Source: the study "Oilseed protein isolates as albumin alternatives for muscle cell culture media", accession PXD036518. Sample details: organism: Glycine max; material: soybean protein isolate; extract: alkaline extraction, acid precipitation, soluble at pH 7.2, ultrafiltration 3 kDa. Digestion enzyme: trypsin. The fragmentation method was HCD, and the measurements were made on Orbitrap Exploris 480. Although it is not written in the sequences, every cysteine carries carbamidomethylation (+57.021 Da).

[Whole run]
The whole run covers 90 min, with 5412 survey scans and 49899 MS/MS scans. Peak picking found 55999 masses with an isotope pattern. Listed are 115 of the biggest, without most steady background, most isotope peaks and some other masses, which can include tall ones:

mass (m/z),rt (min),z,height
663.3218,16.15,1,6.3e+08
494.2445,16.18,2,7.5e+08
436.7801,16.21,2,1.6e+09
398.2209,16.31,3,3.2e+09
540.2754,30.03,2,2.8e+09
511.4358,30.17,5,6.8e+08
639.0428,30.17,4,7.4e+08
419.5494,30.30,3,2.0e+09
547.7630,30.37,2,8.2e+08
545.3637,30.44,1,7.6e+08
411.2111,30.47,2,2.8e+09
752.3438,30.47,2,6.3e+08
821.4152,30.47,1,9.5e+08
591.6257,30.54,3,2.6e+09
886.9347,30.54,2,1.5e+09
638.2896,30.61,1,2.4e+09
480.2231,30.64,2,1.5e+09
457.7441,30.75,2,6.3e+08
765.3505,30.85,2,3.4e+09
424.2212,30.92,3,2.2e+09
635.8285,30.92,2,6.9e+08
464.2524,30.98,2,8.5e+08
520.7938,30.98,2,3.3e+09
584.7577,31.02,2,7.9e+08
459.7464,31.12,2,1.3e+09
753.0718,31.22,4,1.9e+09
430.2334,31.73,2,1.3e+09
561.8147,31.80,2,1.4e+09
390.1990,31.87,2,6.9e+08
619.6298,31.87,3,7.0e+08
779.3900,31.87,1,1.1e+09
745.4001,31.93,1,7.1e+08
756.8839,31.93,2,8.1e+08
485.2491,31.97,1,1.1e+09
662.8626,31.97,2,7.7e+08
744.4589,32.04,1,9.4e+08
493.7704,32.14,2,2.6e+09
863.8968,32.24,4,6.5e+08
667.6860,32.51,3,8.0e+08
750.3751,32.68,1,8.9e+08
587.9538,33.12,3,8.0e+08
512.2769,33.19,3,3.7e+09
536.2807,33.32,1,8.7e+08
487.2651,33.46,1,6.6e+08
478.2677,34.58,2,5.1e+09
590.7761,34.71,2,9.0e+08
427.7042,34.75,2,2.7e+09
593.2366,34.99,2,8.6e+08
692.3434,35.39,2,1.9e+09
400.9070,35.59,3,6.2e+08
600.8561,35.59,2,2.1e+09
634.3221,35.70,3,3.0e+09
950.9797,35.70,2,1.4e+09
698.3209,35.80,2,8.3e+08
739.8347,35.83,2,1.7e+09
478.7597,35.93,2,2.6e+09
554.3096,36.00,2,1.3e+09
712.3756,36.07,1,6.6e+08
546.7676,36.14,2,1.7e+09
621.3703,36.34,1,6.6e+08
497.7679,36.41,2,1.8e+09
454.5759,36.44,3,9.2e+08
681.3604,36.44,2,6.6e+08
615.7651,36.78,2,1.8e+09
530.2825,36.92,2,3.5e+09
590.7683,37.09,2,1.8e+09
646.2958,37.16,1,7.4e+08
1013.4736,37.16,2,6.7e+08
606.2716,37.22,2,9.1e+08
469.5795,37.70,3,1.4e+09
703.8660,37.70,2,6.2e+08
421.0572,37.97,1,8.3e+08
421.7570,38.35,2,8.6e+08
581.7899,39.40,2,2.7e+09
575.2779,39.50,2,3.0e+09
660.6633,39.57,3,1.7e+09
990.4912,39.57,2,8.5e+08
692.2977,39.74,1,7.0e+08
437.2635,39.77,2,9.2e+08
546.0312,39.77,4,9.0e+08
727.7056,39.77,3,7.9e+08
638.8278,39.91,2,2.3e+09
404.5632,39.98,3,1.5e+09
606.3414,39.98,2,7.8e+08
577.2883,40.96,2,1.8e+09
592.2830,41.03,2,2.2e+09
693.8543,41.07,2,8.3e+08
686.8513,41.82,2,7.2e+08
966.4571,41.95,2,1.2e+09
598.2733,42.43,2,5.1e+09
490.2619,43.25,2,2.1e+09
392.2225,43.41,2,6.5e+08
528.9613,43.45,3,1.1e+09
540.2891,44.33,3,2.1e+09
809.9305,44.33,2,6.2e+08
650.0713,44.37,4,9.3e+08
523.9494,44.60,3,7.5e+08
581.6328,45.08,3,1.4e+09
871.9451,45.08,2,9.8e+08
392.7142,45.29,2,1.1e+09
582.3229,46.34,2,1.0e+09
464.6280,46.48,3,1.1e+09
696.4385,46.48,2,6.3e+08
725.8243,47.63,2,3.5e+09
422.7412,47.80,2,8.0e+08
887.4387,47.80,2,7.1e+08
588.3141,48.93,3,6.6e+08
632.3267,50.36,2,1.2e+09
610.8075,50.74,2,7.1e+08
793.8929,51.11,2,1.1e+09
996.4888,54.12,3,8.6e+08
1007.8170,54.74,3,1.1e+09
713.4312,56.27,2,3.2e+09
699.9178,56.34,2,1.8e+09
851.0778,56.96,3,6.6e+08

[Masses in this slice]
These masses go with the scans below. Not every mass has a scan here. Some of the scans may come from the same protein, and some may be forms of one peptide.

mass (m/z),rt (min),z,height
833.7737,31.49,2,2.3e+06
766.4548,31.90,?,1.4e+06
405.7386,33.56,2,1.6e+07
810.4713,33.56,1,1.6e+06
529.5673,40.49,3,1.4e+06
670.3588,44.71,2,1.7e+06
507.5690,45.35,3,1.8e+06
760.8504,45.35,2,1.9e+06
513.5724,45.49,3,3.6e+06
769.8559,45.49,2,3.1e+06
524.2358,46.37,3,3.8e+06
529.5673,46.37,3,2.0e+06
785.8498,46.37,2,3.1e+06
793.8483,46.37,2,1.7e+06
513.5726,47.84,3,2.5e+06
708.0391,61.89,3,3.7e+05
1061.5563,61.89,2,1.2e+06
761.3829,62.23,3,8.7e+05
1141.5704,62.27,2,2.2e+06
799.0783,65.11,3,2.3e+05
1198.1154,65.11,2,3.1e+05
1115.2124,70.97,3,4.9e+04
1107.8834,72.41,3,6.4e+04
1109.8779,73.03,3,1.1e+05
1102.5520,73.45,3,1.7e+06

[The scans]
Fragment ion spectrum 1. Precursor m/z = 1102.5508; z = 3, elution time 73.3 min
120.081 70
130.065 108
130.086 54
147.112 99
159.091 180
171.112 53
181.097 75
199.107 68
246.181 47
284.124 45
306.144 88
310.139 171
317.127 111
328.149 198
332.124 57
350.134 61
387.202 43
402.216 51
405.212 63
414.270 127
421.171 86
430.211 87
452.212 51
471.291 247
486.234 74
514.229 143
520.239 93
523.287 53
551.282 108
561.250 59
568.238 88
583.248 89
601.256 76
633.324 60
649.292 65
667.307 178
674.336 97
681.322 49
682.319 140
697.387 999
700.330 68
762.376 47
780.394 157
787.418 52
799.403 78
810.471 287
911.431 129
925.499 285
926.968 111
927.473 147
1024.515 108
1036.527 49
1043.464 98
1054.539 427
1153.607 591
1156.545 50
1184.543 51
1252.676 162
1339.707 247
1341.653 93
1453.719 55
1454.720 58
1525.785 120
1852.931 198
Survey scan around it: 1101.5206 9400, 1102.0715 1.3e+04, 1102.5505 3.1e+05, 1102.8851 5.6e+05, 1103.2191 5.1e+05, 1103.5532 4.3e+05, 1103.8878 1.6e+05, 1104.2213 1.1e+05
Fragment annotation: 120.081 -> immonium F, 130.086 -> y1-NH3+, 147.112 -> y1+, 159.091 -> immonium W, 171.112 -> internal AV, 181.097 -> internal PT-H2O, 199.107 -> internal PT, 246.181 -> y2+, 284.124 -> internal PEG, 306.144 -> internal SFA, 310.139 -> internal PTE-H2O, 317.127 -> internal CVG, 328.149 -> internal PTE, 332.124 -> b3-H2O+, 350.134 -> b3+, 405.212 -> internal SFAV, 414.270 -> y4+, 421.171 -> internal DSFA, 430.211 -> internal LCVG, 452.212 -> internal PEGPA, 471.291 -> y5+, 514.229 -> internal PTEW, 551.282 -> internal PEGPAV, 568.238 -> b5+, 601.256 -> internal PTEWS, 649.292 -> b6-H2O+, 667.307 -> b6+, 697.387 -> y7+, 700.330 -> internal PTEWSV, 762.376 -> b7-H2O+, 780.394 -> b7+, 810.471 -> y8+, 911.431 -> b8+, 925.499 -> y9+, 926.968 -> y17++, 927.473 -> y17++ isotope, 1024.515 -> b9+, 1036.527 -> y10-H2O+, 1054.539 -> y10+, 1153.607 -> y11+, 1156.545 -> a10+, 1184.543 -> b10+, 1252.676 -> y12+, 1339.707 -> y13+, 1453.719 -> b13+, 1454.720 -> b13+ isotope, 1525.785 -> y14+, 1852.931 -> y17+
Interpretation: FDSFAVIMLCVGIPTEWSVVEDLPEGPAVK [firm]
Source protein: Trypsin inhibitor A (KTI3, P01070) (or a close relative)

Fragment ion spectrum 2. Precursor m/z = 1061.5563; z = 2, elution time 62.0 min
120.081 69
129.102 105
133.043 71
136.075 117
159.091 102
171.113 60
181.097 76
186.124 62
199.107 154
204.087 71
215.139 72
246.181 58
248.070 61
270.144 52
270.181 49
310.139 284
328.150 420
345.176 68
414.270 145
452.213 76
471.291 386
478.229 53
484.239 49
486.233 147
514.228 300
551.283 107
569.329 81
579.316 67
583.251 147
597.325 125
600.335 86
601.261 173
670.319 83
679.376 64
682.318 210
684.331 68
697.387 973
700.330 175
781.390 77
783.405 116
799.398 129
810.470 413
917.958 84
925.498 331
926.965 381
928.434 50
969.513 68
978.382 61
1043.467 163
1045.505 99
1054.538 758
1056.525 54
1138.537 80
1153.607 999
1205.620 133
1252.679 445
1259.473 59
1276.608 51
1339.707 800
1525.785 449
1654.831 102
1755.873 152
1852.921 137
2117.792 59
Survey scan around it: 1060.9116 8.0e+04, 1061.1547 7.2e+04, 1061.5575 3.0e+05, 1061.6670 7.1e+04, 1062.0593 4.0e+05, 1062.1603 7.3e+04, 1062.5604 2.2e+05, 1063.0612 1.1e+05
Compared with scan 1, this peptide measures about 1183.53 Da lighter. The peaks in common include scan 1's y9+, y10+, y11+, y12+, y13+, y14+, y17+ and y17++. Shifted by that mass: scan 1's b13+ to 270.181 (b3+ here).
Fragment annotation: 129.102 -> a2+, 159.091 -> immonium W, 171.113 -> internal GI, 181.097 -> internal PT-H2O, 199.107 -> internal PT, 246.181 -> y2+, 270.181 -> b3+, 310.139 -> internal PTE-H2O, 328.150 -> internal PTE, 414.270 -> y4+, 452.213 -> internal PEGPA, 471.291 -> y5+, 514.228 -> internal PTEW, 551.283 -> internal PEGPAV, 569.329 -> a6+, 579.316 -> b6-H2O+, 597.325 -> b6+, 600.335 -> y6+, 601.261 -> internal PTEWS, 679.376 -> y7-H2O+, 697.387 -> y7+, 700.330 -> internal PTEWSV, 783.405 -> b7+, 810.470 -> y8+, 917.958 -> y17-H2O++, 925.498 -> y9+, 926.965 -> y17++, 1054.538 -> y10+, 1153.607 -> y11+, 1252.679 -> y12+, 1339.707 -> y13+, 1525.785 -> y14+, 1654.831 -> y15+, 1755.873 -> y16+, 1852.921 -> y17+
Interpretation: VGIPTEWSVVEDLPEGPAVK [firm]
Source protein: Trypsin inhibitor A (KTI3, P01070) (or a close relative)

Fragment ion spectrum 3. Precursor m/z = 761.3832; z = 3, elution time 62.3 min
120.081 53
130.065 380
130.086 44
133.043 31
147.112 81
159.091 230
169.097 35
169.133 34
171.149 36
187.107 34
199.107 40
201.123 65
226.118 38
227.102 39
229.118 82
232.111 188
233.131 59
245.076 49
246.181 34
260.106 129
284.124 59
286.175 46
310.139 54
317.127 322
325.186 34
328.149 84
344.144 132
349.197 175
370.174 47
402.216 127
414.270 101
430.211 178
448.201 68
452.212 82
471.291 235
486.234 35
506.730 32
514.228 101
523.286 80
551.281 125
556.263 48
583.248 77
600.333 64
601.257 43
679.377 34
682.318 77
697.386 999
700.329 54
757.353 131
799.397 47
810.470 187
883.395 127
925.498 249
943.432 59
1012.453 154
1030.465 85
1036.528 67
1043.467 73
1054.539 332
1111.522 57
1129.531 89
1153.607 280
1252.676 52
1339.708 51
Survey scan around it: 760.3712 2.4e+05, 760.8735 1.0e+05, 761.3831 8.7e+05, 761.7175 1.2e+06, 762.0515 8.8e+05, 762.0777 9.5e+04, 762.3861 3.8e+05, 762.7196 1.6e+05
Compared with scan 2, the neutral mass is about 160.03 Da heavier. Recurring here: that scan's y6+, y7+, y8+, y9+, y10+, y11+, y12+ and y13+. Moved by the same mass: scan 2's b3+ to 430.211 (b4+ here), b6+ to 757.353 (b7+ here), b7+ to 943.432 (b8+ here).
Fragment annotation: 130.086 -> y1-NH3+, 133.043 -> a1+, 147.112 -> y1+, 159.091 -> immonium W, 169.097 -> internal PA, 187.107 -> internal SV, 199.107 -> internal PT, 201.123 -> internal VE-CO, 226.118 -> internal GPA, 227.102 -> internal PE, 229.118 -> internal VE, 232.111 -> a2+, 245.076 -> internal ED, 246.181 -> y2+, 260.106 -> b2+, 284.124 -> internal PEG, 286.175 -> internal SVV, 310.139 -> internal PTE-H2O, 317.127 -> b3+, 325.186 -> internal GPAV, 328.149 -> internal PTE, 344.144 -> internal VED, 349.197 -> y7++, 402.216 -> a4+, 414.270 -> y4+, 430.211 -> b4+, 452.212 -> internal PEGPA, 471.291 -> y5+, 514.228 -> internal PTEW, 551.281 -> internal PEGPAV, 600.333 -> y6+, 601.257 -> internal PTEWS, 679.377 -> y7-H2O+, 697.386 -> y7+, 700.329 -> internal PTEWSV, 757.353 -> b7+, 810.470 -> y8+, 925.498 -> y9+, 943.432 -> b8+, 1012.453 -> b9-H2O+, 1030.465 -> b9+, 1036.528 -> y10-H2O+, 1054.539 -> y10+, 1111.522 -> b10-H2O+, 1129.531 -> b10+, 1153.607 -> y11+, 1252.676 -> y12+, 1339.708 -> y13+
Interpretation: CVGIPTEWSVVEDLPEGPAVK [firm]
Source protein: Trypsin inhibitor A (KTI3, P01070) (or a close relative)

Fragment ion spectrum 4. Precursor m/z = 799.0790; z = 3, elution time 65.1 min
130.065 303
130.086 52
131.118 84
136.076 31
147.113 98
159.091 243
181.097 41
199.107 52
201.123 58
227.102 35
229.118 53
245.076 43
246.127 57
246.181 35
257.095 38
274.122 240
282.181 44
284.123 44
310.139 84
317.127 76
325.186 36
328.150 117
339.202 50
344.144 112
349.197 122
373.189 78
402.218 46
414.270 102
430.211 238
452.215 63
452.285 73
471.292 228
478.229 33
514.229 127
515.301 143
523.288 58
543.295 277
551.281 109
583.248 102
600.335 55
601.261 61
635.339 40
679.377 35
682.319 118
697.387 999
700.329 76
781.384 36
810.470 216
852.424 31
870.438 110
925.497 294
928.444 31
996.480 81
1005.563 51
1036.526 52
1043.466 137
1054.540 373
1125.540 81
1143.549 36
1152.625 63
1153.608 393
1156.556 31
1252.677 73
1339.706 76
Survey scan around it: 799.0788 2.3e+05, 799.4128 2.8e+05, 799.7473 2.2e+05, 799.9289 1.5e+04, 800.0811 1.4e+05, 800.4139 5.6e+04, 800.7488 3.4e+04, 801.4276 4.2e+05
Compared with scan 3, this peptide measures about 113.09 Da heavier. Shared peaks include scan 3's y7+, y7++, y8+, y9+, y10+, y11+, y12+ and y13+. Moved by the same mass: scan 3's b2+ to 373.189 (b3+ here), b3+ to 430.211 (b4+ here), b4+ to 543.295 (b5+ here), b7+ to 870.438 (b8+ here), b9+ to 1143.549 (b10+ here).
Fragment annotation: 130.086 -> y1-NH3+, 147.113 -> y1+, 159.091 -> immonium W, 181.097 -> internal PT-H2O, 199.107 -> internal PT, 201.123 -> internal VE-CO, 227.102 -> internal PE, 229.118 -> internal VE, 245.076 -> internal ED, 246.127 -> a2+, 246.181 -> y2+, 274.122 -> b2+, 284.123 -> internal PEG, 310.139 -> internal PTE-H2O, 317.127 -> internal CVG, 325.186 -> internal GPAV, 328.150 -> internal PTE, 344.144 -> internal VED, 349.197 -> y7++, 373.189 -> b3+, 402.218 -> a4+, 414.270 -> y4+, 430.211 -> b4+, 452.215 -> internal PEGPA, 471.292 -> y5+, 514.229 -> internal PTEW, 515.301 -> a5+, 543.295 -> b5+, 551.281 -> internal PEGPAV, 600.335 -> y6+, 601.261 -> internal PTEWS, 679.377 -> y7-H2O+, 697.387 -> y7+, 700.329 -> internal PTEWSV, 810.470 -> y8+, 852.424 -> b8-H2O+, 870.438 -> b8+, 925.497 -> y9+, 1036.526 -> y10-H2O+, 1054.540 -> y10+, 1125.540 -> b10-H2O+, 1143.549 -> b10+, 1153.608 -> y11+, 1252.677 -> y12+, 1339.706 -> y13+
Interpretation: LCVGIPTEWSVVEDLPEGPAVK [firm]
Source protein: Trypsin inhibitor A (KTI3, P01070) (or a close relative)

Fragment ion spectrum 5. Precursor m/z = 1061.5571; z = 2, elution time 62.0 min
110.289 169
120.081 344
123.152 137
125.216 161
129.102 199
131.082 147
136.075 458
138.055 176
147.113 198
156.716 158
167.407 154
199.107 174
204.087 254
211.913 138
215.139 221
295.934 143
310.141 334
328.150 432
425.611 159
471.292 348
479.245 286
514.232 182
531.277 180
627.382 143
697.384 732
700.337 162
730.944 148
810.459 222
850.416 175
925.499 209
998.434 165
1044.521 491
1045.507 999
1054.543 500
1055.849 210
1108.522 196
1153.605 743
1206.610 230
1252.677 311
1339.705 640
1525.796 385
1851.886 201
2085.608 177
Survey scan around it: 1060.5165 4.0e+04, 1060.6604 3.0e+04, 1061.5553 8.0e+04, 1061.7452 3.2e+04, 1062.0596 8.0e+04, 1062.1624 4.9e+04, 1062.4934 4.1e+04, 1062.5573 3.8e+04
Same precursor as scan 2 and at about the same time. The peaks in common include that scan's y7+, y8+, y9+, y10+, y11+, y12+, y13+ and y14+.
Fragment annotation: 129.102 -> a2+, 147.113 -> y1+, 310.141 -> internal PTE-H2O, 328.150 -> internal PTE, 471.292 -> y5+, 514.232 -> internal PTEW, 697.384 -> y7+, 810.459 -> y8+, 925.499 -> y9+, 1054.543 -> y10+, 1153.605 -> y11+, 1252.677 -> y12+, 1339.705 -> y13+, 1525.796 -> y14+
Interpretation: VGIPTEWSVVEDLPEGPAVK [firm]
Source protein: Trypsin inhibitor A (KTI3, P01070) (or a close relative)

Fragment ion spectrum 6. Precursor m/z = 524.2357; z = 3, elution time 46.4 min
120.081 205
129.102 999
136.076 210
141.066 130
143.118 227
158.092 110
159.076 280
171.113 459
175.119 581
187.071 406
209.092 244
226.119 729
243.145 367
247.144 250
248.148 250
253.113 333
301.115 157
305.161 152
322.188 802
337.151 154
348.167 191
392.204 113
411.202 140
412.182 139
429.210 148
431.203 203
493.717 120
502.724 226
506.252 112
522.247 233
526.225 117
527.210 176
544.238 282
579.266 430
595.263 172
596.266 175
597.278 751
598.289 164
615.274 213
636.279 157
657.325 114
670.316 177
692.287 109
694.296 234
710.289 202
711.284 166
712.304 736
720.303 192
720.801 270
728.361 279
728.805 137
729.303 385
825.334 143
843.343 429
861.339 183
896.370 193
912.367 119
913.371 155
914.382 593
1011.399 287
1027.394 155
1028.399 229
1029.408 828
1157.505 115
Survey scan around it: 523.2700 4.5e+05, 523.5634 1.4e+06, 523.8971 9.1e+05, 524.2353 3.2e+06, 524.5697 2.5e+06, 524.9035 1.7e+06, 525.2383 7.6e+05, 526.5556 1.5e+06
Fragment annotation: 120.081 -> immonium F, 143.118 -> a2+, 158.092 -> y1-NH3+, 159.076 -> internal GE-CO, 171.113 -> b2+, 175.119 -> y1+, 187.071 -> internal GE, 243.145 -> internal NK, 301.115 -> internal GEN, 305.161 -> y2-NH3+, 322.188 -> y2+, 429.210 -> internal GENK, 522.247 -> y3-H2O+, 579.266 -> y4-H2O+, 597.278 -> y4+, 636.279 -> y10++, 657.325 -> b6+, 692.287 -> y11-NH3++, 694.296 -> y5-H2O+, 712.304 -> y5+, 720.303 -> y12-H2O++, 720.801 -> y12-NH3++, 728.361 -> b7+, 729.303 -> y12++, 825.334 -> y6-H2O+, 843.343 -> y6+, 896.370 -> y7-H2O+, 914.382 -> y7+, 1011.399 -> y8-H2O+, 1029.408 -> y8+, 1157.505 -> y9+
Interpretation: IGENKDAMDGW[Dioxidation]FR [good]
Source protein: Trypsin inhibitor A (KTI3, P01070)

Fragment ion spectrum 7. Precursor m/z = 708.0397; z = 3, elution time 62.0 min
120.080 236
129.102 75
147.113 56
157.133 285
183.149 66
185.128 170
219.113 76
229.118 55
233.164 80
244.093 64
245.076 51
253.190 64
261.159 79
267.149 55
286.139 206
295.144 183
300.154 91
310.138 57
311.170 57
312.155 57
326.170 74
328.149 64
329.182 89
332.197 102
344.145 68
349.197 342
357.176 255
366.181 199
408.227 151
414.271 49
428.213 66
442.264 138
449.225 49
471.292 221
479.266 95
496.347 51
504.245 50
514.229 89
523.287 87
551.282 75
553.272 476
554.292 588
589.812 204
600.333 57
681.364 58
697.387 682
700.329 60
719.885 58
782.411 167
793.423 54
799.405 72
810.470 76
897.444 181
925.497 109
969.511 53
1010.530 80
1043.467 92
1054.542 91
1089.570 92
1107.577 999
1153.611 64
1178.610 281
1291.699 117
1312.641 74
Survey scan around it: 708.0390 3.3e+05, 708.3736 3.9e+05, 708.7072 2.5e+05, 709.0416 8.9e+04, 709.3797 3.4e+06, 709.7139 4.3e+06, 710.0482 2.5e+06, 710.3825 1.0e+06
Same neutral mass as scan 2, in a different charge state and at about the same time. Shared peaks include scan 2's y4+, y5+, y6+, y7+, y8+, y9+, y10+ and y11+.
Fragment annotation: 129.102 -> a2+, 147.113 -> y1+, 310.138 -> internal PTE-H2O, 326.170 -> internal DLP, 328.149 -> internal PTE, 344.145 -> internal VED, 349.197 -> y7++, 414.271 -> y4+, 471.292 -> y5+, 514.229 -> internal PTEW, 551.282 -> internal PEGPAV, 600.333 -> y6+, 697.387 -> y7+, 700.329 -> internal PTEWSV, 810.470 -> y8+, 925.497 -> y9+, 969.511 -> b9+, 1054.542 -> y10+, 1153.611 -> y11+, 1312.641 -> b12+
Interpretation: VGIPTEWSVVEDLPEGPAVK [good]
Source protein: Trypsin inhibitor A (KTI3, P01070) (or a close relative)

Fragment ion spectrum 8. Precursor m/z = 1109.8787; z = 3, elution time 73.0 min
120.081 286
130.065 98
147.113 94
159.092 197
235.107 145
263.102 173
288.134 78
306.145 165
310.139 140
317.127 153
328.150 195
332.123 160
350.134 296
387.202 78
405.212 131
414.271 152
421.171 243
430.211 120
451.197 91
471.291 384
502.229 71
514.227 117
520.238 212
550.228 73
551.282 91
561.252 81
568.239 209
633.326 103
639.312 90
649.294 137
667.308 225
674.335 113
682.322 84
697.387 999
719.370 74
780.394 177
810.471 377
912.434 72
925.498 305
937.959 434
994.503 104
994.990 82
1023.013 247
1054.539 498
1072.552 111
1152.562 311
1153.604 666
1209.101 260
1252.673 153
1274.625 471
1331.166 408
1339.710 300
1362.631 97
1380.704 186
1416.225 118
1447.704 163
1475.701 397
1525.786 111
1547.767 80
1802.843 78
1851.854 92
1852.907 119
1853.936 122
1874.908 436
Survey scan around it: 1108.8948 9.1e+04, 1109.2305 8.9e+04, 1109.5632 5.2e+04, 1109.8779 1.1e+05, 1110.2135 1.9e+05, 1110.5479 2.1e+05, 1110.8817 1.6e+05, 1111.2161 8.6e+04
Against scan 1, this peptide measures about 21.98 Da heavier. The peaks in common include scan 1's y7+, y8+, y9+, y10+, y11+, y12+, y13+ and y14+. Shifted by that mass, divided by the ion's charge: scan 1's y17+ to 1874.908, y17++ to 937.959.
Fragment annotation: 120.081 -> immonium F, 147.113 -> y1+, 159.092 -> immonium W, 235.107 -> a2+, 263.102 -> b2+, 288.134 -> internal SFA-H2O, 306.145 -> internal SFA, 317.127 -> internal CVG, 332.123 -> b3-H2O+, 350.134 -> b3+, 405.212 -> internal SFAV, 414.271 -> y4+, 421.171 -> internal DSFA, 430.211 -> internal LCVG, 471.291 -> y5+, 550.228 -> b5-H2O+, 551.282 -> internal PEGPAV, 568.239 -> b5+, 639.312 -> a6+, 649.294 -> b6-H2O+, 667.308 -> b6+, 697.387 -> y7+, 780.394 -> b7+, 810.471 -> y8+, 925.498 -> y9+, 937.959 -> y17++, 994.503 -> y18++, 1023.013 -> y19++, 1054.539 -> y10+, 1072.552 -> y20++, 1152.562 -> y21++, 1153.604 -> y11+, 1209.101 -> y22++, 1252.673 -> y12+, 1274.625 -> y23++, 1331.166 -> y24++, 1339.710 -> y13+, 1380.704 -> y25++, 1416.225 -> y26++, 1525.786 -> y14+, 1802.843 -> b16+, 1874.908 -> y17+
Interpretation: FDSFAVIMLCVGIPTEWSVVEDLPEGPAVK with a sodium ion in place of a proton (+21.982 Da) (unlocalised) [good]
Source protein: Trypsin inhibitor A (KTI3, P01070) (or a close relative)

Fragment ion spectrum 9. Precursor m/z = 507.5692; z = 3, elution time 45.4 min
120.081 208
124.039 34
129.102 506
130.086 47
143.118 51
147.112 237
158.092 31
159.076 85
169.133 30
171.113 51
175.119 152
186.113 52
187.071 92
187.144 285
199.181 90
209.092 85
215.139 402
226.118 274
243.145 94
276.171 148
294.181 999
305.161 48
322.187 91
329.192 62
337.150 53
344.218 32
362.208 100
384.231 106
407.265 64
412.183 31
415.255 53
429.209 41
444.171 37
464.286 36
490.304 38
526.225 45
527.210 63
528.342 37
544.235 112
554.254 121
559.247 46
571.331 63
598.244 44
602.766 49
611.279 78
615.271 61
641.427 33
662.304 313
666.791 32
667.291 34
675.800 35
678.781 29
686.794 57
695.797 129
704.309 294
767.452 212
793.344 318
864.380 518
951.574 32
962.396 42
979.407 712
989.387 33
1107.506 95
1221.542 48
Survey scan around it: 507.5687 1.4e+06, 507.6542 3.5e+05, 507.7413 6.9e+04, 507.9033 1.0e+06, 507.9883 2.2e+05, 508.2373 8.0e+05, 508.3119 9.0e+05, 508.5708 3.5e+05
Against scan 6, this peptide measures about 50.00 Da lighter. Shared peaks include scan 6's b2+, y1+ and y2+. Shifted by that mass: that scan's y5+ to 662.304, y6+ to 793.344, y7+ to 864.380, y8+ to 979.407, y9+ to 1107.506.
Fragment annotation: 120.081 -> immonium F, 143.118 -> a2+, 158.092 -> y1-NH3+, 159.076 -> internal GE-CO, 171.113 -> b2+, 175.119 -> y1+, 187.071 -> internal GE, 243.145 -> internal NK, 305.161 -> y2-NH3+, 322.187 -> y2+, 429.209 -> internal GENK, 554.254 -> y9++, 602.766 -> y10-NH3++, 611.279 -> y10++, 662.304 -> y5+, 666.791 -> y11-H2O++, 667.291 -> y11-NH3++, 675.800 -> y11++, 695.797 -> y12-NH3++, 704.309 -> y12++, 793.344 -> y6+, 864.380 -> y7+, 979.407 -> y8+, 1107.506 -> y9+, 1221.542 -> y10+
Interpretation: IGENKDAMD[Dehydrated]GWFR [good]
Source protein: Trypsin inhibitor A (KTI3, P01070)

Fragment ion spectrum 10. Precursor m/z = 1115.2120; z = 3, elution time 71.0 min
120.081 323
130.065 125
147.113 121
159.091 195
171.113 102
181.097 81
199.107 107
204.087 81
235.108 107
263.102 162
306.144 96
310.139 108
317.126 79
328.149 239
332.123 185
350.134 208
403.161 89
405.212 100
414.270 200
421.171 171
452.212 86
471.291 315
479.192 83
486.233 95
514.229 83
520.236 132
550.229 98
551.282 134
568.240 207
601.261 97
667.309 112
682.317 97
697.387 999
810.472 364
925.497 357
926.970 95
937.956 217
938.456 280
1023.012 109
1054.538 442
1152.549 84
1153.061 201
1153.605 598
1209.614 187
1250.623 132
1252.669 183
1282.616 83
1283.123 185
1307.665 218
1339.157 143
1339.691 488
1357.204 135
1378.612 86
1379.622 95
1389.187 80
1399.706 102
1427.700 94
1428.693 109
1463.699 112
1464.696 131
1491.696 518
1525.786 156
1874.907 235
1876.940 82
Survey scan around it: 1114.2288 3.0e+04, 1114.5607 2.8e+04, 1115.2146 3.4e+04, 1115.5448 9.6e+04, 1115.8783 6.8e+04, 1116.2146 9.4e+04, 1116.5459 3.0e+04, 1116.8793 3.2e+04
Compared with scan 8, this peptide measures about 16.00 Da heavier. Recurring here: scan 8's y10+, y11+, y12+, y14+, y17+, y17++, y19++ and y21++. Shifted by that mass, divided by the ion's charge: that scan's y23++ to 1282.616, y24++ to 1339.157.
Fragment annotation: 120.081 -> immonium F, 147.113 -> y1+, 159.091 -> immonium W, 171.113 -> internal AV, 181.097 -> internal PT-H2O, 199.107 -> internal PT, 235.108 -> a2+, 263.102 -> b2+, 306.144 -> internal SFA, 317.126 -> internal CVG, 332.123 -> b3-H2O+, 350.134 -> b3+, 405.212 -> internal SFAV, 414.270 -> y4+, 421.171 -> internal DSFA, 452.212 -> internal PEGPA, 471.291 -> y5+, 479.192 -> b4-H2O+, 550.229 -> b5-H2O+, 551.282 -> internal PEGPAV, 568.240 -> b5+, 667.309 -> b6+, 697.387 -> y7+, 810.472 -> y8+, 925.497 -> y9+, 937.956 -> y17++, 938.456 -> y17++ isotope, 1023.012 -> y19++, 1054.538 -> y10+, 1152.549 -> y21++, 1153.605 -> y11+, 1250.623 -> y23-CH4SO++, 1252.669 -> y12+, 1282.616 -> y23++, 1283.123 -> y23++ isotope, 1339.157 -> y24++, 1525.786 -> y14+, 1874.907 -> y17+
Interpretation: FDSFAVIM[Oxidation]LCVGIPTEWSVVEDLPEGPAVK, carrying a sodium ion in place of a proton (+21.982 Da) at an undetermined site [good]
Source protein: Trypsin inhibitor A (KTI3, P01070) (or a close relative)

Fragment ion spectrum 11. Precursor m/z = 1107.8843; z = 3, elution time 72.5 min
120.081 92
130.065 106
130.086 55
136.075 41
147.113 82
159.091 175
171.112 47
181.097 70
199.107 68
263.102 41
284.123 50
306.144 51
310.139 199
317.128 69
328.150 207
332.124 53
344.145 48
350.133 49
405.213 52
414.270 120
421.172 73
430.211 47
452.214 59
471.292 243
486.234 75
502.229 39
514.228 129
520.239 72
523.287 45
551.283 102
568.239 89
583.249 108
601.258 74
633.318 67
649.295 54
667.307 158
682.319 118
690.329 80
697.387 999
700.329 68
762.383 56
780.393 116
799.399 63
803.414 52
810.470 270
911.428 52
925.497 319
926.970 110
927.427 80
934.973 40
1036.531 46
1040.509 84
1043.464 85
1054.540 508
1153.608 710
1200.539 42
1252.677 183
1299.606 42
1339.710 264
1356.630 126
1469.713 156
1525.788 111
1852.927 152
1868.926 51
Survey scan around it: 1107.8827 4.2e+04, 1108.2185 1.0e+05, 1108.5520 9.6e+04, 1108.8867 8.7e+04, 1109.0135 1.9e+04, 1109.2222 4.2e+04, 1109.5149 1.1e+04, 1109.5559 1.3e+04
Against scan 1, the neutral mass is about 16.00 Da heavier. The peaks in common include that scan's y9+, y10+, y11+, y12+, y13+, y14+, y17+ and y17++. Shifted by that mass: that scan's b8+ to 927.427, b9+ to 1040.509, b10+ to 1200.539, b13+ to 1469.713.
Fragment annotation: 120.081 -> immonium F, 130.086 -> y1-NH3+, 147.113 -> y1+, 159.091 -> immonium W, 171.112 -> internal AV, 181.097 -> internal PT-H2O, 199.107 -> internal PT, 263.102 -> b2+, 284.123 -> internal PEG, 306.144 -> internal SFA, 310.139 -> internal PTE-H2O, 317.128 -> internal CVG, 328.150 -> internal PTE, 332.124 -> b3-H2O+, 344.145 -> internal VED, 350.133 -> b3+, 405.213 -> internal SFAV, 414.270 -> y4+, 421.172 -> internal DSFA, 430.211 -> internal LCVG, 452.214 -> internal PEGPA, 471.292 -> y5+, 502.229 -> internal EWSV, 514.228 -> internal PTEW, 551.283 -> internal PEGPAV, 568.239 -> b5+, 601.258 -> internal PTEWS, 649.295 -> b6-H2O+, 667.307 -> b6+, 697.387 -> y7+, 700.329 -> internal PTEWSV, 762.383 -> b7-H2O+, 780.393 -> b7+, 810.470 -> y8+, 925.497 -> y9+, 926.970 -> y17++, 927.427 -> b8+, 1036.531 -> y10-H2O+, 1040.509 -> b9+, 1054.540 -> y10+, 1153.608 -> y11+, 1200.539 -> b10+, 1252.677 -> y12+, 1299.606 -> b11+, 1339.710 -> y13+, 1356.630 -> b12+, 1469.713 -> b13+, 1525.788 -> y14+, 1852.927 -> y17+
Interpretation: FDSFAVIM[Oxidation]LCVGIPTEWSVVEDLPEGPAVK [firm]
Source protein: Trypsin inhibitor A (KTI3, P01070) (or a close relative)

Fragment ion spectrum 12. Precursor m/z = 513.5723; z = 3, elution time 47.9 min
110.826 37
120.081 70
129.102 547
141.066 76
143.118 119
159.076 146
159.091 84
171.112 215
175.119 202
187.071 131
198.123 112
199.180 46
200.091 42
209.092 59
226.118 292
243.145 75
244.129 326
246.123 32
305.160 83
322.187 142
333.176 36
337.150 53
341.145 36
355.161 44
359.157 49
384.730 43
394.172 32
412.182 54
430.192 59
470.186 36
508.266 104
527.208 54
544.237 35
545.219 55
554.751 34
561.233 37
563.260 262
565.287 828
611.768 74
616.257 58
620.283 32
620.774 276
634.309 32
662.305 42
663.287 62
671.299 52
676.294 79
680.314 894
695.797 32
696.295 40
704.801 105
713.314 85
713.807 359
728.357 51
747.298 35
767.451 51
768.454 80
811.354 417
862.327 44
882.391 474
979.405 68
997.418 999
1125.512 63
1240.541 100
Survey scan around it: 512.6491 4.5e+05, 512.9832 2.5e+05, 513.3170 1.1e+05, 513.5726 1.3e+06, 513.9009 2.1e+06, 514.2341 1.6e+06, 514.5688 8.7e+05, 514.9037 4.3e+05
Relative to scan 9, the neutral mass is about 18.01 Da heavier. The peaks in common include that scan's b2+, y1+ and y2+. Shifted by that mass: that scan's y5+ to 680.314, y6+ to 811.354, y7+ to 882.391, y8+ to 997.418, y9+ to 1125.512.
Fragment annotation: 120.081 -> immonium F, 143.118 -> a2+, 159.076 -> internal GE-CO, 159.091 -> immonium W, 171.112 -> b2+, 175.119 -> y1+, 187.071 -> internal GE, 243.145 -> internal NK, 244.129 -> internal KD, 246.123 -> y3-NH3++, 305.160 -> y2-NH3+, 322.187 -> y2+, 508.266 -> y3+, 554.751 -> y9-NH3++, 563.260 -> y9++, 565.287 -> y4+, 611.768 -> y10-NH3++, 620.283 -> y10++, 662.305 -> y5-H2O+, 663.287 -> y5-NH3+, 676.294 -> y11-NH3++, 680.314 -> y5+, 704.801 -> y12-NH3++, 713.314 -> y12++, 728.357 -> b7+, 811.354 -> y6+, 882.391 -> y7+, 979.405 -> y8-H2O+, 997.418 -> y8+, 1125.512 -> y9+
Interpretation: IGENKDAMDGWFR [firm]
Source protein: Trypsin inhibitor A (KTI3, P01070)

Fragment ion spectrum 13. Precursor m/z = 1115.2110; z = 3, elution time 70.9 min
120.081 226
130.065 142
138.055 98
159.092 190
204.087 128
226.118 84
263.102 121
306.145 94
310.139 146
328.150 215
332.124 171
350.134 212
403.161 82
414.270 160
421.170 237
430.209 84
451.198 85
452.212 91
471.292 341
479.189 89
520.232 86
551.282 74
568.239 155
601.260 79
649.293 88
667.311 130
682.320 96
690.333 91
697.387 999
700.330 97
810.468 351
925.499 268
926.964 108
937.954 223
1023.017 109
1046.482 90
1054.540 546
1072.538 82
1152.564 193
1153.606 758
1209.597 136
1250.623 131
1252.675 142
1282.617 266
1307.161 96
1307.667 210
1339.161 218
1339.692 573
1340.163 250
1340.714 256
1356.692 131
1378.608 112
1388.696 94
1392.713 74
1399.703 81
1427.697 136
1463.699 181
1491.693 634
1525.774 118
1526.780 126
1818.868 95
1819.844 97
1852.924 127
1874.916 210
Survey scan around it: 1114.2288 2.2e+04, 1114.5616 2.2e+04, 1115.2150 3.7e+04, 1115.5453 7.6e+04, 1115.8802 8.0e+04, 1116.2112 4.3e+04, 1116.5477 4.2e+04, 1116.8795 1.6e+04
The same neutral mass and time as scan 10, whose y12+, y14+, y17+, y17++, y19++, y21++, y23++ and y24++ are here too. So this is probably the same peptide, although on its own this scan gives no match.
Fragment annotation: no ion series assigned
Interpretation: not identified

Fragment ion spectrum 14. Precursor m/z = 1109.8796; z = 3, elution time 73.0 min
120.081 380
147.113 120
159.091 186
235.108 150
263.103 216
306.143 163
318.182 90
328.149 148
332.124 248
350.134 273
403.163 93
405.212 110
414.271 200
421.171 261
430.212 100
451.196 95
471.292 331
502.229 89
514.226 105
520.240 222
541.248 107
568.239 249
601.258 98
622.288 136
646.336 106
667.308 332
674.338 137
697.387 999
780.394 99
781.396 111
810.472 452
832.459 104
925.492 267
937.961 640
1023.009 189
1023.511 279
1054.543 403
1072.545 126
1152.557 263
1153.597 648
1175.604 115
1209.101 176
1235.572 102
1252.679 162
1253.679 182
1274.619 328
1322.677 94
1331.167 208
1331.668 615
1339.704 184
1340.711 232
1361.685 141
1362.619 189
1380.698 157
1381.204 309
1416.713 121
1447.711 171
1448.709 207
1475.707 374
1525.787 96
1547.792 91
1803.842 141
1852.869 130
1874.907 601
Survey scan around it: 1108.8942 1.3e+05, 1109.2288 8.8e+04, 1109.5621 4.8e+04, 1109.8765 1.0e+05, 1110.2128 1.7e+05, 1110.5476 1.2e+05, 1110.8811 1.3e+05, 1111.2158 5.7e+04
Same precursor as scan 8 and at about the same time. The peaks in common include that scan's y17++, y19++, y20++, y21++, y22++, y23++, y24++ and y25++.
Fragment annotation: 120.081 -> immonium F, 147.113 -> y1+, 159.091 -> immonium W, 235.108 -> a2+, 263.103 -> b2+, 306.143 -> internal SFA, 318.182 -> internal FAV, 332.124 -> b3-H2O+, 350.134 -> b3+, 405.212 -> internal SFAV, 414.271 -> y4+, 421.171 -> internal DSFA, 430.212 -> internal LCVG, 471.292 -> y5+, 568.239 -> b5+, 667.308 -> b6+, 697.387 -> y7+, 780.394 -> b7+, 810.472 -> y8+, 925.492 -> y9+, 937.961 -> y17++, 1023.009 -> y19++, 1023.511 -> y19++ isotope, 1054.543 -> y10+, 1072.545 -> y20++, 1152.557 -> y21++, 1153.597 -> y11+, 1209.101 -> y22++, 1252.679 -> y12+, 1253.679 -> y12+ isotope, 1274.619 -> y23++, 1322.677 -> y13-NH3+, 1331.167 -> y24++, 1331.668 -> y24++ isotope, 1339.704 -> y13+, 1340.711 -> y13+ isotope, 1380.698 -> y25++, 1381.204 -> y25++ isotope, 1525.787 -> y14+, 1874.907 -> y17+
Interpretation: FDSFAVIMLCVGIPTEWSVVEDLPEGPAVK and a sodium ion in place of a proton (+21.982 Da), position not fixed by the fragments [good]
Source protein: Trypsin inhibitor A (KTI3, P01070) (or a close relative)

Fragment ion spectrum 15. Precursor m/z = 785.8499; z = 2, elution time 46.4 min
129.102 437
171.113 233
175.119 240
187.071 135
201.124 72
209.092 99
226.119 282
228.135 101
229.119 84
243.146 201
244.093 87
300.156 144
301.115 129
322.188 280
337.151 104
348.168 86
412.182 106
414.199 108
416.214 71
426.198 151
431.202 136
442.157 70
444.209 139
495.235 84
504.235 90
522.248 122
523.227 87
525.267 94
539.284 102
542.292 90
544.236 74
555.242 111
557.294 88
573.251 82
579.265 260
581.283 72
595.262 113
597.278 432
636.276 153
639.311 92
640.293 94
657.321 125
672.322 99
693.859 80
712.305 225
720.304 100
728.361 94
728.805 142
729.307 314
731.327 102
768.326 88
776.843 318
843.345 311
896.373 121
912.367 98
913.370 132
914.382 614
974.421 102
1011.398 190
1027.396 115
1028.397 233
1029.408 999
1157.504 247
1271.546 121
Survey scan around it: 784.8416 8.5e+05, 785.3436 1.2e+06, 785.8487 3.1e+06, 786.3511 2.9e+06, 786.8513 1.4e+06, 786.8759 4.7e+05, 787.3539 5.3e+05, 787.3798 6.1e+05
The same neutral mass as scan 6, at another charge and at about the same time. Recurring here: that scan's y4+, y5+, y6+, y7+, y8+, y9+, y10++ and y12++.
Fragment annotation: 171.113 -> b2+, 175.119 -> y1+, 187.071 -> internal GE, 243.146 -> internal NK, 244.093 -> internal EN, 300.156 -> b3+, 301.115 -> internal GEN, 322.188 -> y2+, 414.199 -> b4+, 522.248 -> y3-H2O+, 523.227 -> y3-NH3+, 525.267 -> b5-NH3+, 542.292 -> b5+, 579.265 -> y4-H2O+, 597.278 -> y4+, 636.276 -> y10++, 639.311 -> b6-H2O+, 640.293 -> b6-NH3+, 657.321 -> b6+, 712.305 -> y5+, 720.304 -> y12-H2O++, 728.361 -> b7+, 729.307 -> y12++, 776.843 -> prec-H2O++, 843.345 -> y6+, 896.373 -> y7-H2O+, 914.382 -> y7+, 974.421 -> b9+, 1011.398 -> y8-H2O+, 1029.408 -> y8+, 1157.504 -> y9+, 1271.546 -> y10+
Interpretation: IGENKDAMDGW[Dioxidation]FR [good]
Source protein: Trypsin inhibitor A (KTI3, P01070)

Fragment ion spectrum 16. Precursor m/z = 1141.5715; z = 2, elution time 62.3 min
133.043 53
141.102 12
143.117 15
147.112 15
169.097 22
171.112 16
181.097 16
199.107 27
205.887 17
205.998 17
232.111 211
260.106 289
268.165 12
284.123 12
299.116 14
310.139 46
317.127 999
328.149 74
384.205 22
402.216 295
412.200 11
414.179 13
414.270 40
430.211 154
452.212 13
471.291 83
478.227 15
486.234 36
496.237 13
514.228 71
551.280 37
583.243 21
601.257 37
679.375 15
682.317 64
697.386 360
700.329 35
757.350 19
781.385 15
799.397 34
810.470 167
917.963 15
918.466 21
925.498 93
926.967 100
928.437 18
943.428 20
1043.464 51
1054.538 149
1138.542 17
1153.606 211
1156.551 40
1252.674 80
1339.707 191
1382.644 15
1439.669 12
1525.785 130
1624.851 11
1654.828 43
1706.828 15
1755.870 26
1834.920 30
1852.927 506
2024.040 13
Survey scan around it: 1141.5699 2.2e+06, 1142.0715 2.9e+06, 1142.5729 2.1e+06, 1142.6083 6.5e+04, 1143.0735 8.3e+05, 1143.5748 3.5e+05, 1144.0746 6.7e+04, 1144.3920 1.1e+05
Same neutral mass as scan 3, in a different charge state and at about the same time. Shared peaks include scan 3's y5+, y7+, y8+, y9+, y10+, y11+, y12+ and y13+.
Fragment annotation: 133.043 -> a1+, 141.102 -> internal PA-CO, 143.117 -> internal GI-CO, 147.112 -> y1+, 169.097 -> internal PA, 171.112 -> internal GI, 181.097 -> internal PT-H2O, 199.107 -> internal PT, 232.111 -> a2+, 260.106 -> b2+, 268.165 -> internal GIP, 284.123 -> internal PEG, 299.116 -> b3-H2O+, 310.139 -> internal PTE-H2O, 317.127 -> b3+, 328.149 -> internal PTE, 402.216 -> a4+, 412.200 -> b4-H2O+, 414.270 -> y4+, 430.211 -> b4+, 452.212 -> internal PEGPA, 471.291 -> y5+, 514.228 -> internal PTEW, 551.280 -> internal PEGPAV, 601.257 -> internal PTEWS, 679.375 -> y7-H2O+, 697.386 -> y7+, 700.329 -> internal PTEWSV, 757.350 -> b7+, 810.470 -> y8+, 917.963 -> y17-H2O++, 918.466 -> y17-H2O++ isotope, 925.498 -> y9+, 926.967 -> y17++, 943.428 -> b8+, 1054.538 -> y10+, 1153.606 -> y11+, 1252.674 -> y12+, 1339.707 -> y13+, 1525.785 -> y14+, 1654.828 -> y15+, 1755.870 -> y16+, 1834.920 -> y17-H2O+, 1852.927 -> y17+
Interpretation: CVGIPTEWSVVEDLPEGPAVK [firm]
Source protein: Trypsin inhibitor A (KTI3, P01070) (or a close relative)

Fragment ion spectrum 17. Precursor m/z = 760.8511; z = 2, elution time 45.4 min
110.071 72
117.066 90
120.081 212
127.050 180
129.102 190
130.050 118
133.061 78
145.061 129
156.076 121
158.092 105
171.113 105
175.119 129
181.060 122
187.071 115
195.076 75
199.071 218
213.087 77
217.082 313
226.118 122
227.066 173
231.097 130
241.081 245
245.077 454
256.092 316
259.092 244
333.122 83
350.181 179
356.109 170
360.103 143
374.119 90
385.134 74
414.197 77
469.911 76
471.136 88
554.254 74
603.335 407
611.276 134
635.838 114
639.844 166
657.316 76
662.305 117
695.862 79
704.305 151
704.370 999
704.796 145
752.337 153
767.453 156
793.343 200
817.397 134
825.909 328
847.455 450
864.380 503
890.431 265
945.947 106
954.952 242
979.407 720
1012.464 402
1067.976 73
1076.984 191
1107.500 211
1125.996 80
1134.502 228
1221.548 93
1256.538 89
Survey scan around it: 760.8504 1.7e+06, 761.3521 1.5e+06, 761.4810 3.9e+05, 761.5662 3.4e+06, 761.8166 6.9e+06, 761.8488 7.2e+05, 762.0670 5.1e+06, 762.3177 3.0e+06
The same neutral mass as scan 9, in a different charge state and at about the same time. Recurring here: scan 9's y6+, y7+, y8+, y9+, y9++, y10+, y10++ and y12++.
Fragment annotation: 120.081 -> immonium F, 158.092 -> y1-NH3+, 171.113 -> b2+, 175.119 -> y1+, 414.197 -> b4+, 554.254 -> y9++, 611.276 -> y10++, 657.316 -> b6+, 662.305 -> y5+, 704.305 -> y12++, 752.337 -> prec-NH3++, 793.343 -> y6+, 864.380 -> y7+, 979.407 -> y8+, 1107.500 -> y9+, 1221.548 -> y10+
Interpretation: IGENKDAMD[Dehydrated]GWFR [good]
Source protein: Trypsin inhibitor A (KTI3, P01070)

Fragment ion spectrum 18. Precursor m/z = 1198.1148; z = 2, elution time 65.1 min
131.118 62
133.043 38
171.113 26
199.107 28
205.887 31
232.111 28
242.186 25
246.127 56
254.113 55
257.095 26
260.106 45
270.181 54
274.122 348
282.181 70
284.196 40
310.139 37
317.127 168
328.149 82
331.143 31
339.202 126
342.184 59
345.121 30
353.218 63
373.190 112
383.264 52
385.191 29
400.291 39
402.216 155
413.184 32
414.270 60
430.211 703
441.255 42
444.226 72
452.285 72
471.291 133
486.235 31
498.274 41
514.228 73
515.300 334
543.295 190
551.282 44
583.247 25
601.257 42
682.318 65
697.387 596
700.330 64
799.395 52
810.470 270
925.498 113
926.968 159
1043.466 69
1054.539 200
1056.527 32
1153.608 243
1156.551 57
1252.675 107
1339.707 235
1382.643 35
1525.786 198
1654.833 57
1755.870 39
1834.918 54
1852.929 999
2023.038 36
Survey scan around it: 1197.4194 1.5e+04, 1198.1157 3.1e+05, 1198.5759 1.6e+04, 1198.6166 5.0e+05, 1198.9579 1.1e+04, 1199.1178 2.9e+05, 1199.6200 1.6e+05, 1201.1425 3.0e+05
Same neutral mass as scan 4, at another charge and at about the same time. The peaks in common include scan 4's y5+, y7+, y8+, y9+, y10+, y11+, y12+ and y13+.
Fragment annotation: 133.043 -> immonium C(cam), 171.113 -> internal GI, 199.107 -> internal PT, 232.111 -> internal CV-CO, 246.127 -> a2+, 260.106 -> internal CV, 270.181 -> internal VGI, 274.122 -> b2+, 310.139 -> internal PTE-H2O, 317.127 -> internal CVG, 328.149 -> internal PTE, 373.190 -> b3+, 402.216 -> a4+, 414.270 -> y4+, 430.211 -> b4+, 471.291 -> y5+, 514.228 -> internal PTEW, 515.300 -> a5+, 543.295 -> b5+, 551.282 -> internal PEGPAV, 601.257 -> internal PTEWS, 697.387 -> y7+, 700.330 -> internal PTEWSV, 810.470 -> y8+, 925.498 -> y9+, 926.968 -> y17++, 1054.539 -> y10+, 1153.608 -> y11+, 1252.675 -> y12+, 1339.707 -> y13+, 1525.786 -> y14+, 1654.833 -> y15+, 1755.870 -> y16+, 1834.918 -> y17-H2O+, 1852.929 -> y17+, 2023.038 -> y19+
Interpretation: LCVGIPTEWSVVEDLPEGPAVK [firm]
Source protein: Trypsin inhibitor A (KTI3, P01070) (or a close relative)

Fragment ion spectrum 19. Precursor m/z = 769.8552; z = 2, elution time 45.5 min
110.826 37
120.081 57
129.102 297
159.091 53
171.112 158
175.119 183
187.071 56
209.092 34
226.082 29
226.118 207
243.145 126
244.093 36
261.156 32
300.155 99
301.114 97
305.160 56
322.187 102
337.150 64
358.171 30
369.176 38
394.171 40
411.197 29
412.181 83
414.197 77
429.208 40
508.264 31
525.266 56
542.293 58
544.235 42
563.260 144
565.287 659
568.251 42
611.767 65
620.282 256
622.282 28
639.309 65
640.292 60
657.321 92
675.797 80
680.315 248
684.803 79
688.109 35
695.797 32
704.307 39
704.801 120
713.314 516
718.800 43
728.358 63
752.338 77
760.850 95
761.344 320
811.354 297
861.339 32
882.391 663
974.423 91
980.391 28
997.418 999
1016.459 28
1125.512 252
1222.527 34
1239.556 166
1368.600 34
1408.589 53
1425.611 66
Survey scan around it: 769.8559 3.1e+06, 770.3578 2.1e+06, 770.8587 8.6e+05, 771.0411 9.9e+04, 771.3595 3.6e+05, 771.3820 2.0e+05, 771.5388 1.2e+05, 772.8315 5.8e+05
The same neutral mass as scan 12, in a different charge state, but 2 min earlier. Shared peaks include scan 12's y5+, y6+, y7+, y8+, y9+, y9++, y10++ and y12++.
Fragment annotation: 120.081 -> immonium F, 159.091 -> immonium W, 171.112 -> b2+, 175.119 -> y1+, 187.071 -> internal GE, 226.082 -> internal EN-H2O, 243.145 -> internal NK, 244.093 -> internal EN, 300.155 -> b3+, 301.114 -> internal GEN, 305.160 -> y2-NH3+, 322.187 -> y2+, 358.171 -> internal NKD, 414.197 -> b4+, 429.208 -> internal GENK, 508.264 -> y3+, 525.266 -> b5-NH3+, 542.293 -> b5+, 563.260 -> y9++, 565.287 -> y4+, 611.767 -> y10-NH3++, 620.282 -> y10++, 639.309 -> b6-H2O+, 640.292 -> b6-NH3+, 657.321 -> b6+, 675.797 -> y11-H2O++, 680.315 -> y5+, 684.803 -> y11++, 704.307 -> y12-H2O++, 704.801 -> y12-NH3++, 713.314 -> y12++, 728.358 -> b7+, 760.850 -> prec-H2O++, 761.344 -> prec-NH3++, 811.354 -> y6+, 882.391 -> y7+, 974.423 -> b9+, 980.391 -> y8-NH3+, 997.418 -> y8+, 1125.512 -> y9+, 1222.527 -> y10-NH3+, 1239.556 -> y10+, 1368.600 -> y11+, 1408.589 -> y12-NH3+, 1425.611 -> y12+
Interpretation: IGENKDAMDGWFR [firm]
Source protein: Trypsin inhibitor A (KTI3, P01070)

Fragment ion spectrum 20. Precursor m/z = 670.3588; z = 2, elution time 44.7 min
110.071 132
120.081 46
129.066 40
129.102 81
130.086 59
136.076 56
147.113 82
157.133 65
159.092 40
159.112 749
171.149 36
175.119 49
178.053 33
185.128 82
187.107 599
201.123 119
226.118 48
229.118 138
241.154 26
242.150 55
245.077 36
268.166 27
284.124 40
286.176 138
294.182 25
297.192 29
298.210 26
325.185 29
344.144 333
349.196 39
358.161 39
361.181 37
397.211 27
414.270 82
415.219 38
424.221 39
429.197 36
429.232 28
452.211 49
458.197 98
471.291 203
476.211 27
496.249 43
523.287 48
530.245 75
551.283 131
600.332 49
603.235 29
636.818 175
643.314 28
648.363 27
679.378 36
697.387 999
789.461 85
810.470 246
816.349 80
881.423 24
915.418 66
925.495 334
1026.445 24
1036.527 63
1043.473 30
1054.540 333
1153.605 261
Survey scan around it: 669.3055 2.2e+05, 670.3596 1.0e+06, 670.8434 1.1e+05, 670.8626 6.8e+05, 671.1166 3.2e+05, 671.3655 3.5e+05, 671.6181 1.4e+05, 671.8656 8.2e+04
Relative to scan 7, the neutral mass is about 782.39 Da lighter. The peaks in common include scan 7's y5+, y6+, y7+, y7++, y8+, y9+, y10+ and y11+. Moved by the same mass: scan 7's b12+ to 530.245 (b5+ here).
Fragment annotation: 129.102 -> y1-H2O+, 130.086 -> y1-NH3+, 147.113 -> y1+, 159.112 -> a2+, 187.107 -> b2+, 201.123 -> internal VE-CO, 226.118 -> internal GPA, 229.118 -> internal VE, 245.077 -> internal ED, 268.166 -> b3-H2O+, 284.124 -> internal PEG, 286.176 -> b3+, 325.185 -> internal GPAV, 344.144 -> internal VED, 349.196 -> y7++, 358.161 -> internal EDL, 397.211 -> b4-H2O+, 414.270 -> y4+, 415.219 -> b4+, 452.211 -> internal PEGPA, 471.291 -> y5+, 530.245 -> b5+, 551.283 -> internal PEGPAV, 600.332 -> y6+, 679.378 -> y7-H2O+, 697.387 -> y7+, 810.470 -> y8+, 925.495 -> y9+, 1036.527 -> y10-H2O+, 1054.540 -> y10+, 1153.605 -> y11+
Interpretation: SVVEDLPEGPAVK [firm]
Source protein: Trypsin inhibitor A (KTI3, P01070) (or a close relative)

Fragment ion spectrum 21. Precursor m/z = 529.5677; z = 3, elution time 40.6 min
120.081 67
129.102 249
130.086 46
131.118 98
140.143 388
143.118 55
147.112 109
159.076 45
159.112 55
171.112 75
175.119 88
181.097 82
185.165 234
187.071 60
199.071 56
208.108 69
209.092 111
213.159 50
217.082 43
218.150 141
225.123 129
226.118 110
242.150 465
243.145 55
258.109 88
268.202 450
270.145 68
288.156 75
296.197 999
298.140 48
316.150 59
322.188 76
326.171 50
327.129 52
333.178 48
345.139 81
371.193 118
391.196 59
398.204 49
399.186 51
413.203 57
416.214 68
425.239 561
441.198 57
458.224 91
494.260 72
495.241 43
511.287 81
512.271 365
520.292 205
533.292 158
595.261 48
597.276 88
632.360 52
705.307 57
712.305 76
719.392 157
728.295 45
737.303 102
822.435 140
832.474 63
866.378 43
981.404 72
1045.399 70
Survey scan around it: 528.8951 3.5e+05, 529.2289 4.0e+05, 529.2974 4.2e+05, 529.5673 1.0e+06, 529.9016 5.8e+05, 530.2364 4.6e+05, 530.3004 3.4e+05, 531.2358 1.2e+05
Fragment annotation: 120.081 -> immonium F, 143.118 -> a2+, 171.112 -> b2+, 175.119 -> y1+, 322.188 -> y2+, 597.276 -> y4+, 705.307 -> y12-CH4SO++, 712.305 -> y5+, 728.295 -> y12-H2O++, 737.303 -> y12++, 866.378 -> y7-CH4SO+, 981.404 -> y8-CH4SO+, 1045.399 -> y8+
Interpretation: IGENKDAM[Oxidation]DGW[Dioxidation]FR [tentative]
Source protein: Trypsin inhibitor A (KTI3, P01070), if the peptide is right

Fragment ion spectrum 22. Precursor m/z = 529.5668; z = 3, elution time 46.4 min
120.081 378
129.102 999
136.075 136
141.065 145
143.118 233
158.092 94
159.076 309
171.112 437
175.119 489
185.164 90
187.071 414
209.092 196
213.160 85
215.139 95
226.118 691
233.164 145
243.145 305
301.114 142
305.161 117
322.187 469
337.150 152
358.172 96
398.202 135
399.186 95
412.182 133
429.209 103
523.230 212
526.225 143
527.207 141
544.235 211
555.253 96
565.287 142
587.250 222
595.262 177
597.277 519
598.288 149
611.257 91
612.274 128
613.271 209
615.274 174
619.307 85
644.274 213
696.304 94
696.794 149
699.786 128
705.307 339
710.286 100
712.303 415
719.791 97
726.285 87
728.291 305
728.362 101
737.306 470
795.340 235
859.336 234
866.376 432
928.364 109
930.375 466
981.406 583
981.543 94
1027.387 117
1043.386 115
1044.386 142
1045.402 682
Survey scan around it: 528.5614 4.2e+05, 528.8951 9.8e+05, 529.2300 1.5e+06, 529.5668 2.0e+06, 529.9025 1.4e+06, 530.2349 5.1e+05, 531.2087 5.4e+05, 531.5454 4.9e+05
Compared with scan 6, this peptide measures about 15.99 Da heavier. The peaks in common include scan 6's b2+, b7+, y1+, y2+, y4+ and y5+. Shifted by that mass, divided by the ion's charge: that scan's y6+ to 859.336, y7+ to 930.375, y8+ to 1045.402, y10++ to 644.274, y12++ to 737.306.
Fragment annotation: 120.081 -> immonium F, 143.118 -> a2+, 158.092 -> y1-NH3+, 159.076 -> internal GE-CO, 171.112 -> b2+, 175.119 -> y1+, 187.071 -> internal GE, 243.145 -> internal NK, 301.114 -> internal GEN, 305.161 -> y2-NH3+, 322.187 -> y2+, 358.172 -> internal NKD, 429.209 -> internal GENK, 523.230 -> y3-NH3+, 555.253 -> y9-CH4SO++, 587.250 -> y9++, 597.277 -> y4+, 612.274 -> y10-CH4SO++, 644.274 -> y10++, 699.786 -> y11-H2O++, 705.307 -> y12-CH4SO++, 712.303 -> y5+, 728.362 -> b7+, 737.306 -> y12++, 795.340 -> y6-CH4SO+, 859.336 -> y6+, 866.376 -> y7-CH4SO+, 930.375 -> y7+, 981.406 -> y8-CH4SO+, 1027.387 -> y8-H2O+, 1045.402 -> y8+
Interpretation: IGENKDAM[Oxidation]DGW[Dioxidation]FR [good]
Source protein: Trypsin inhibitor A (KTI3, P01070)

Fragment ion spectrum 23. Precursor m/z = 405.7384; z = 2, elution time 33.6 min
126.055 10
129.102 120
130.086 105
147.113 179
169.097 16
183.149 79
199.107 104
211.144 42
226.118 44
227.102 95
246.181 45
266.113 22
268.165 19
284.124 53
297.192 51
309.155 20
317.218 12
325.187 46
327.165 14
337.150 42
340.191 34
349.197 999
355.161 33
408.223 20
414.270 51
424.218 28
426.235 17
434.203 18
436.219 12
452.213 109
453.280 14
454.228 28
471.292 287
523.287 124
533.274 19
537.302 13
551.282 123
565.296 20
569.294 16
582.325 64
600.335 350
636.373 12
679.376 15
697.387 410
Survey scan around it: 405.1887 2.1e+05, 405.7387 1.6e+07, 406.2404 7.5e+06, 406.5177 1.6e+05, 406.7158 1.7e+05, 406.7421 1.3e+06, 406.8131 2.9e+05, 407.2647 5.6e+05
Relative to scan 20, the neutral mass is about 529.24 Da lighter. The peaks in common include that scan's y1+, y4+, y5+, y6+, y7+ and y7++.
Fragment annotation: 129.102 -> y1-H2O+, 130.086 -> y1-NH3+, 147.113 -> y1+, 169.097 -> internal PA, 183.149 -> a2+, 199.107 -> internal PE-CO, 211.144 -> b2+, 226.118 -> internal GPA, 227.102 -> internal PE, 246.181 -> y2+, 266.113 -> internal PEG-H2O, 268.165 -> internal PAV, 284.124 -> internal PEG, 317.218 -> y3+, 325.187 -> internal GPAV, 349.197 -> y7++, 355.161 -> internal EGPA, 414.270 -> y4+, 452.213 -> internal PEGPA, 471.292 -> y5+, 537.302 -> a6+, 551.282 -> internal PEGPAV, 565.296 -> b6+, 582.325 -> y6-H2O+, 600.335 -> y6+, 679.376 -> y7-H2O+, 697.387 -> y7+
Interpretation: LPEGPAVK [firm]
Source protein: Trypsin inhibitor A (KTI3, P01070) (or a close relative)

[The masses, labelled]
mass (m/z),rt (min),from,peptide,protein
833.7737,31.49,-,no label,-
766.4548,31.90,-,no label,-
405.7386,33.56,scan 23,LPEGPAVK,KTI3 (or a close relative)
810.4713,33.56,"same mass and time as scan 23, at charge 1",LPEGPAVK,KTI3 (or a close relative)
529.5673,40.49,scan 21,IGENKDAM[Oxidation]DGW[Dioxidation]FR (only a guess),"KTI3, if the peptide is right"
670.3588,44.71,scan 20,SVVEDLPEGPAVK,KTI3 (or a close relative)
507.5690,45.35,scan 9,IGENKDAMD[Dehydrated]GWFR,KTI3
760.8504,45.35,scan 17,IGENKDAMD[Dehydrated]GWFR,KTI3
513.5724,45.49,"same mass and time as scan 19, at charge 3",IGENKDAMDGWFR,KTI3
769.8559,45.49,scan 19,IGENKDAMDGWFR,KTI3
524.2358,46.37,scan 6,IGENKDAMDGW[Dioxidation]FR,KTI3
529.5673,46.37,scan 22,IGENKDAM[Oxidation]DGW[Dioxidation]FR,KTI3
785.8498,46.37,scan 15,IGENKDAMDGW[Dioxidation]FR,KTI3
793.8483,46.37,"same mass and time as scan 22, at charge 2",IGENKDAM[Oxidation]DGW[Dioxidation]FR,KTI3
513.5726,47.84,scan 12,IGENKDAMDGWFR,KTI3
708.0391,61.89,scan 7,VGIPTEWSVVEDLPEGPAVK,KTI3 (or a close relative)
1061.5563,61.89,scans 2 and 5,VGIPTEWSVVEDLPEGPAVK,KTI3 (or a close relative)
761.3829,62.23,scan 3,CVGIPTEWSVVEDLPEGPAVK,KTI3 (or a close relative)
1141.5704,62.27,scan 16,CVGIPTEWSVVEDLPEGPAVK,KTI3 (or a close relative)
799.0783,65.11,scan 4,LCVGIPTEWSVVEDLPEGPAVK,KTI3 (or a close relative)
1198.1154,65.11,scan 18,LCVGIPTEWSVVEDLPEGPAVK,KTI3 (or a close relative)
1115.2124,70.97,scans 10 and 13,FDSFAVIM[Oxidation]LCVGIPTEWSVVEDLPEGPAVK with a sodium ion in place of a proton (+21.982 Da) (unlocalised),KTI3 (or a close relative)
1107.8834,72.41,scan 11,FDSFAVIM[Oxidation]LCVGIPTEWSVVEDLPEGPAVK,KTI3 (or a close relative)
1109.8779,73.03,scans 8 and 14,"FDSFAVIMLCVGIPTEWSVVEDLPEGPAVK, carrying a sodium ion in place of a proton (+21.982 Da) at an undetermined site",KTI3 (or a close relative)
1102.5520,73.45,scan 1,FDSFAVIMLCVGIPTEWSVVEDLPEGPAVK,KTI3 (or a close relative)

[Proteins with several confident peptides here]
- Scans 1, 2, 3, 4, 5, 6, 7, 8, 9, 10, 11, 12, 14, 15, 16, 17, 18, 19, 20, 22 and 23: 7 peptides of Trypsin inhibitor A (KTI3, P01070). These scans cover residues 101-143 of its 216 residues. 6 of the peptides could also come from a close relative. Scan 21 may belong here too.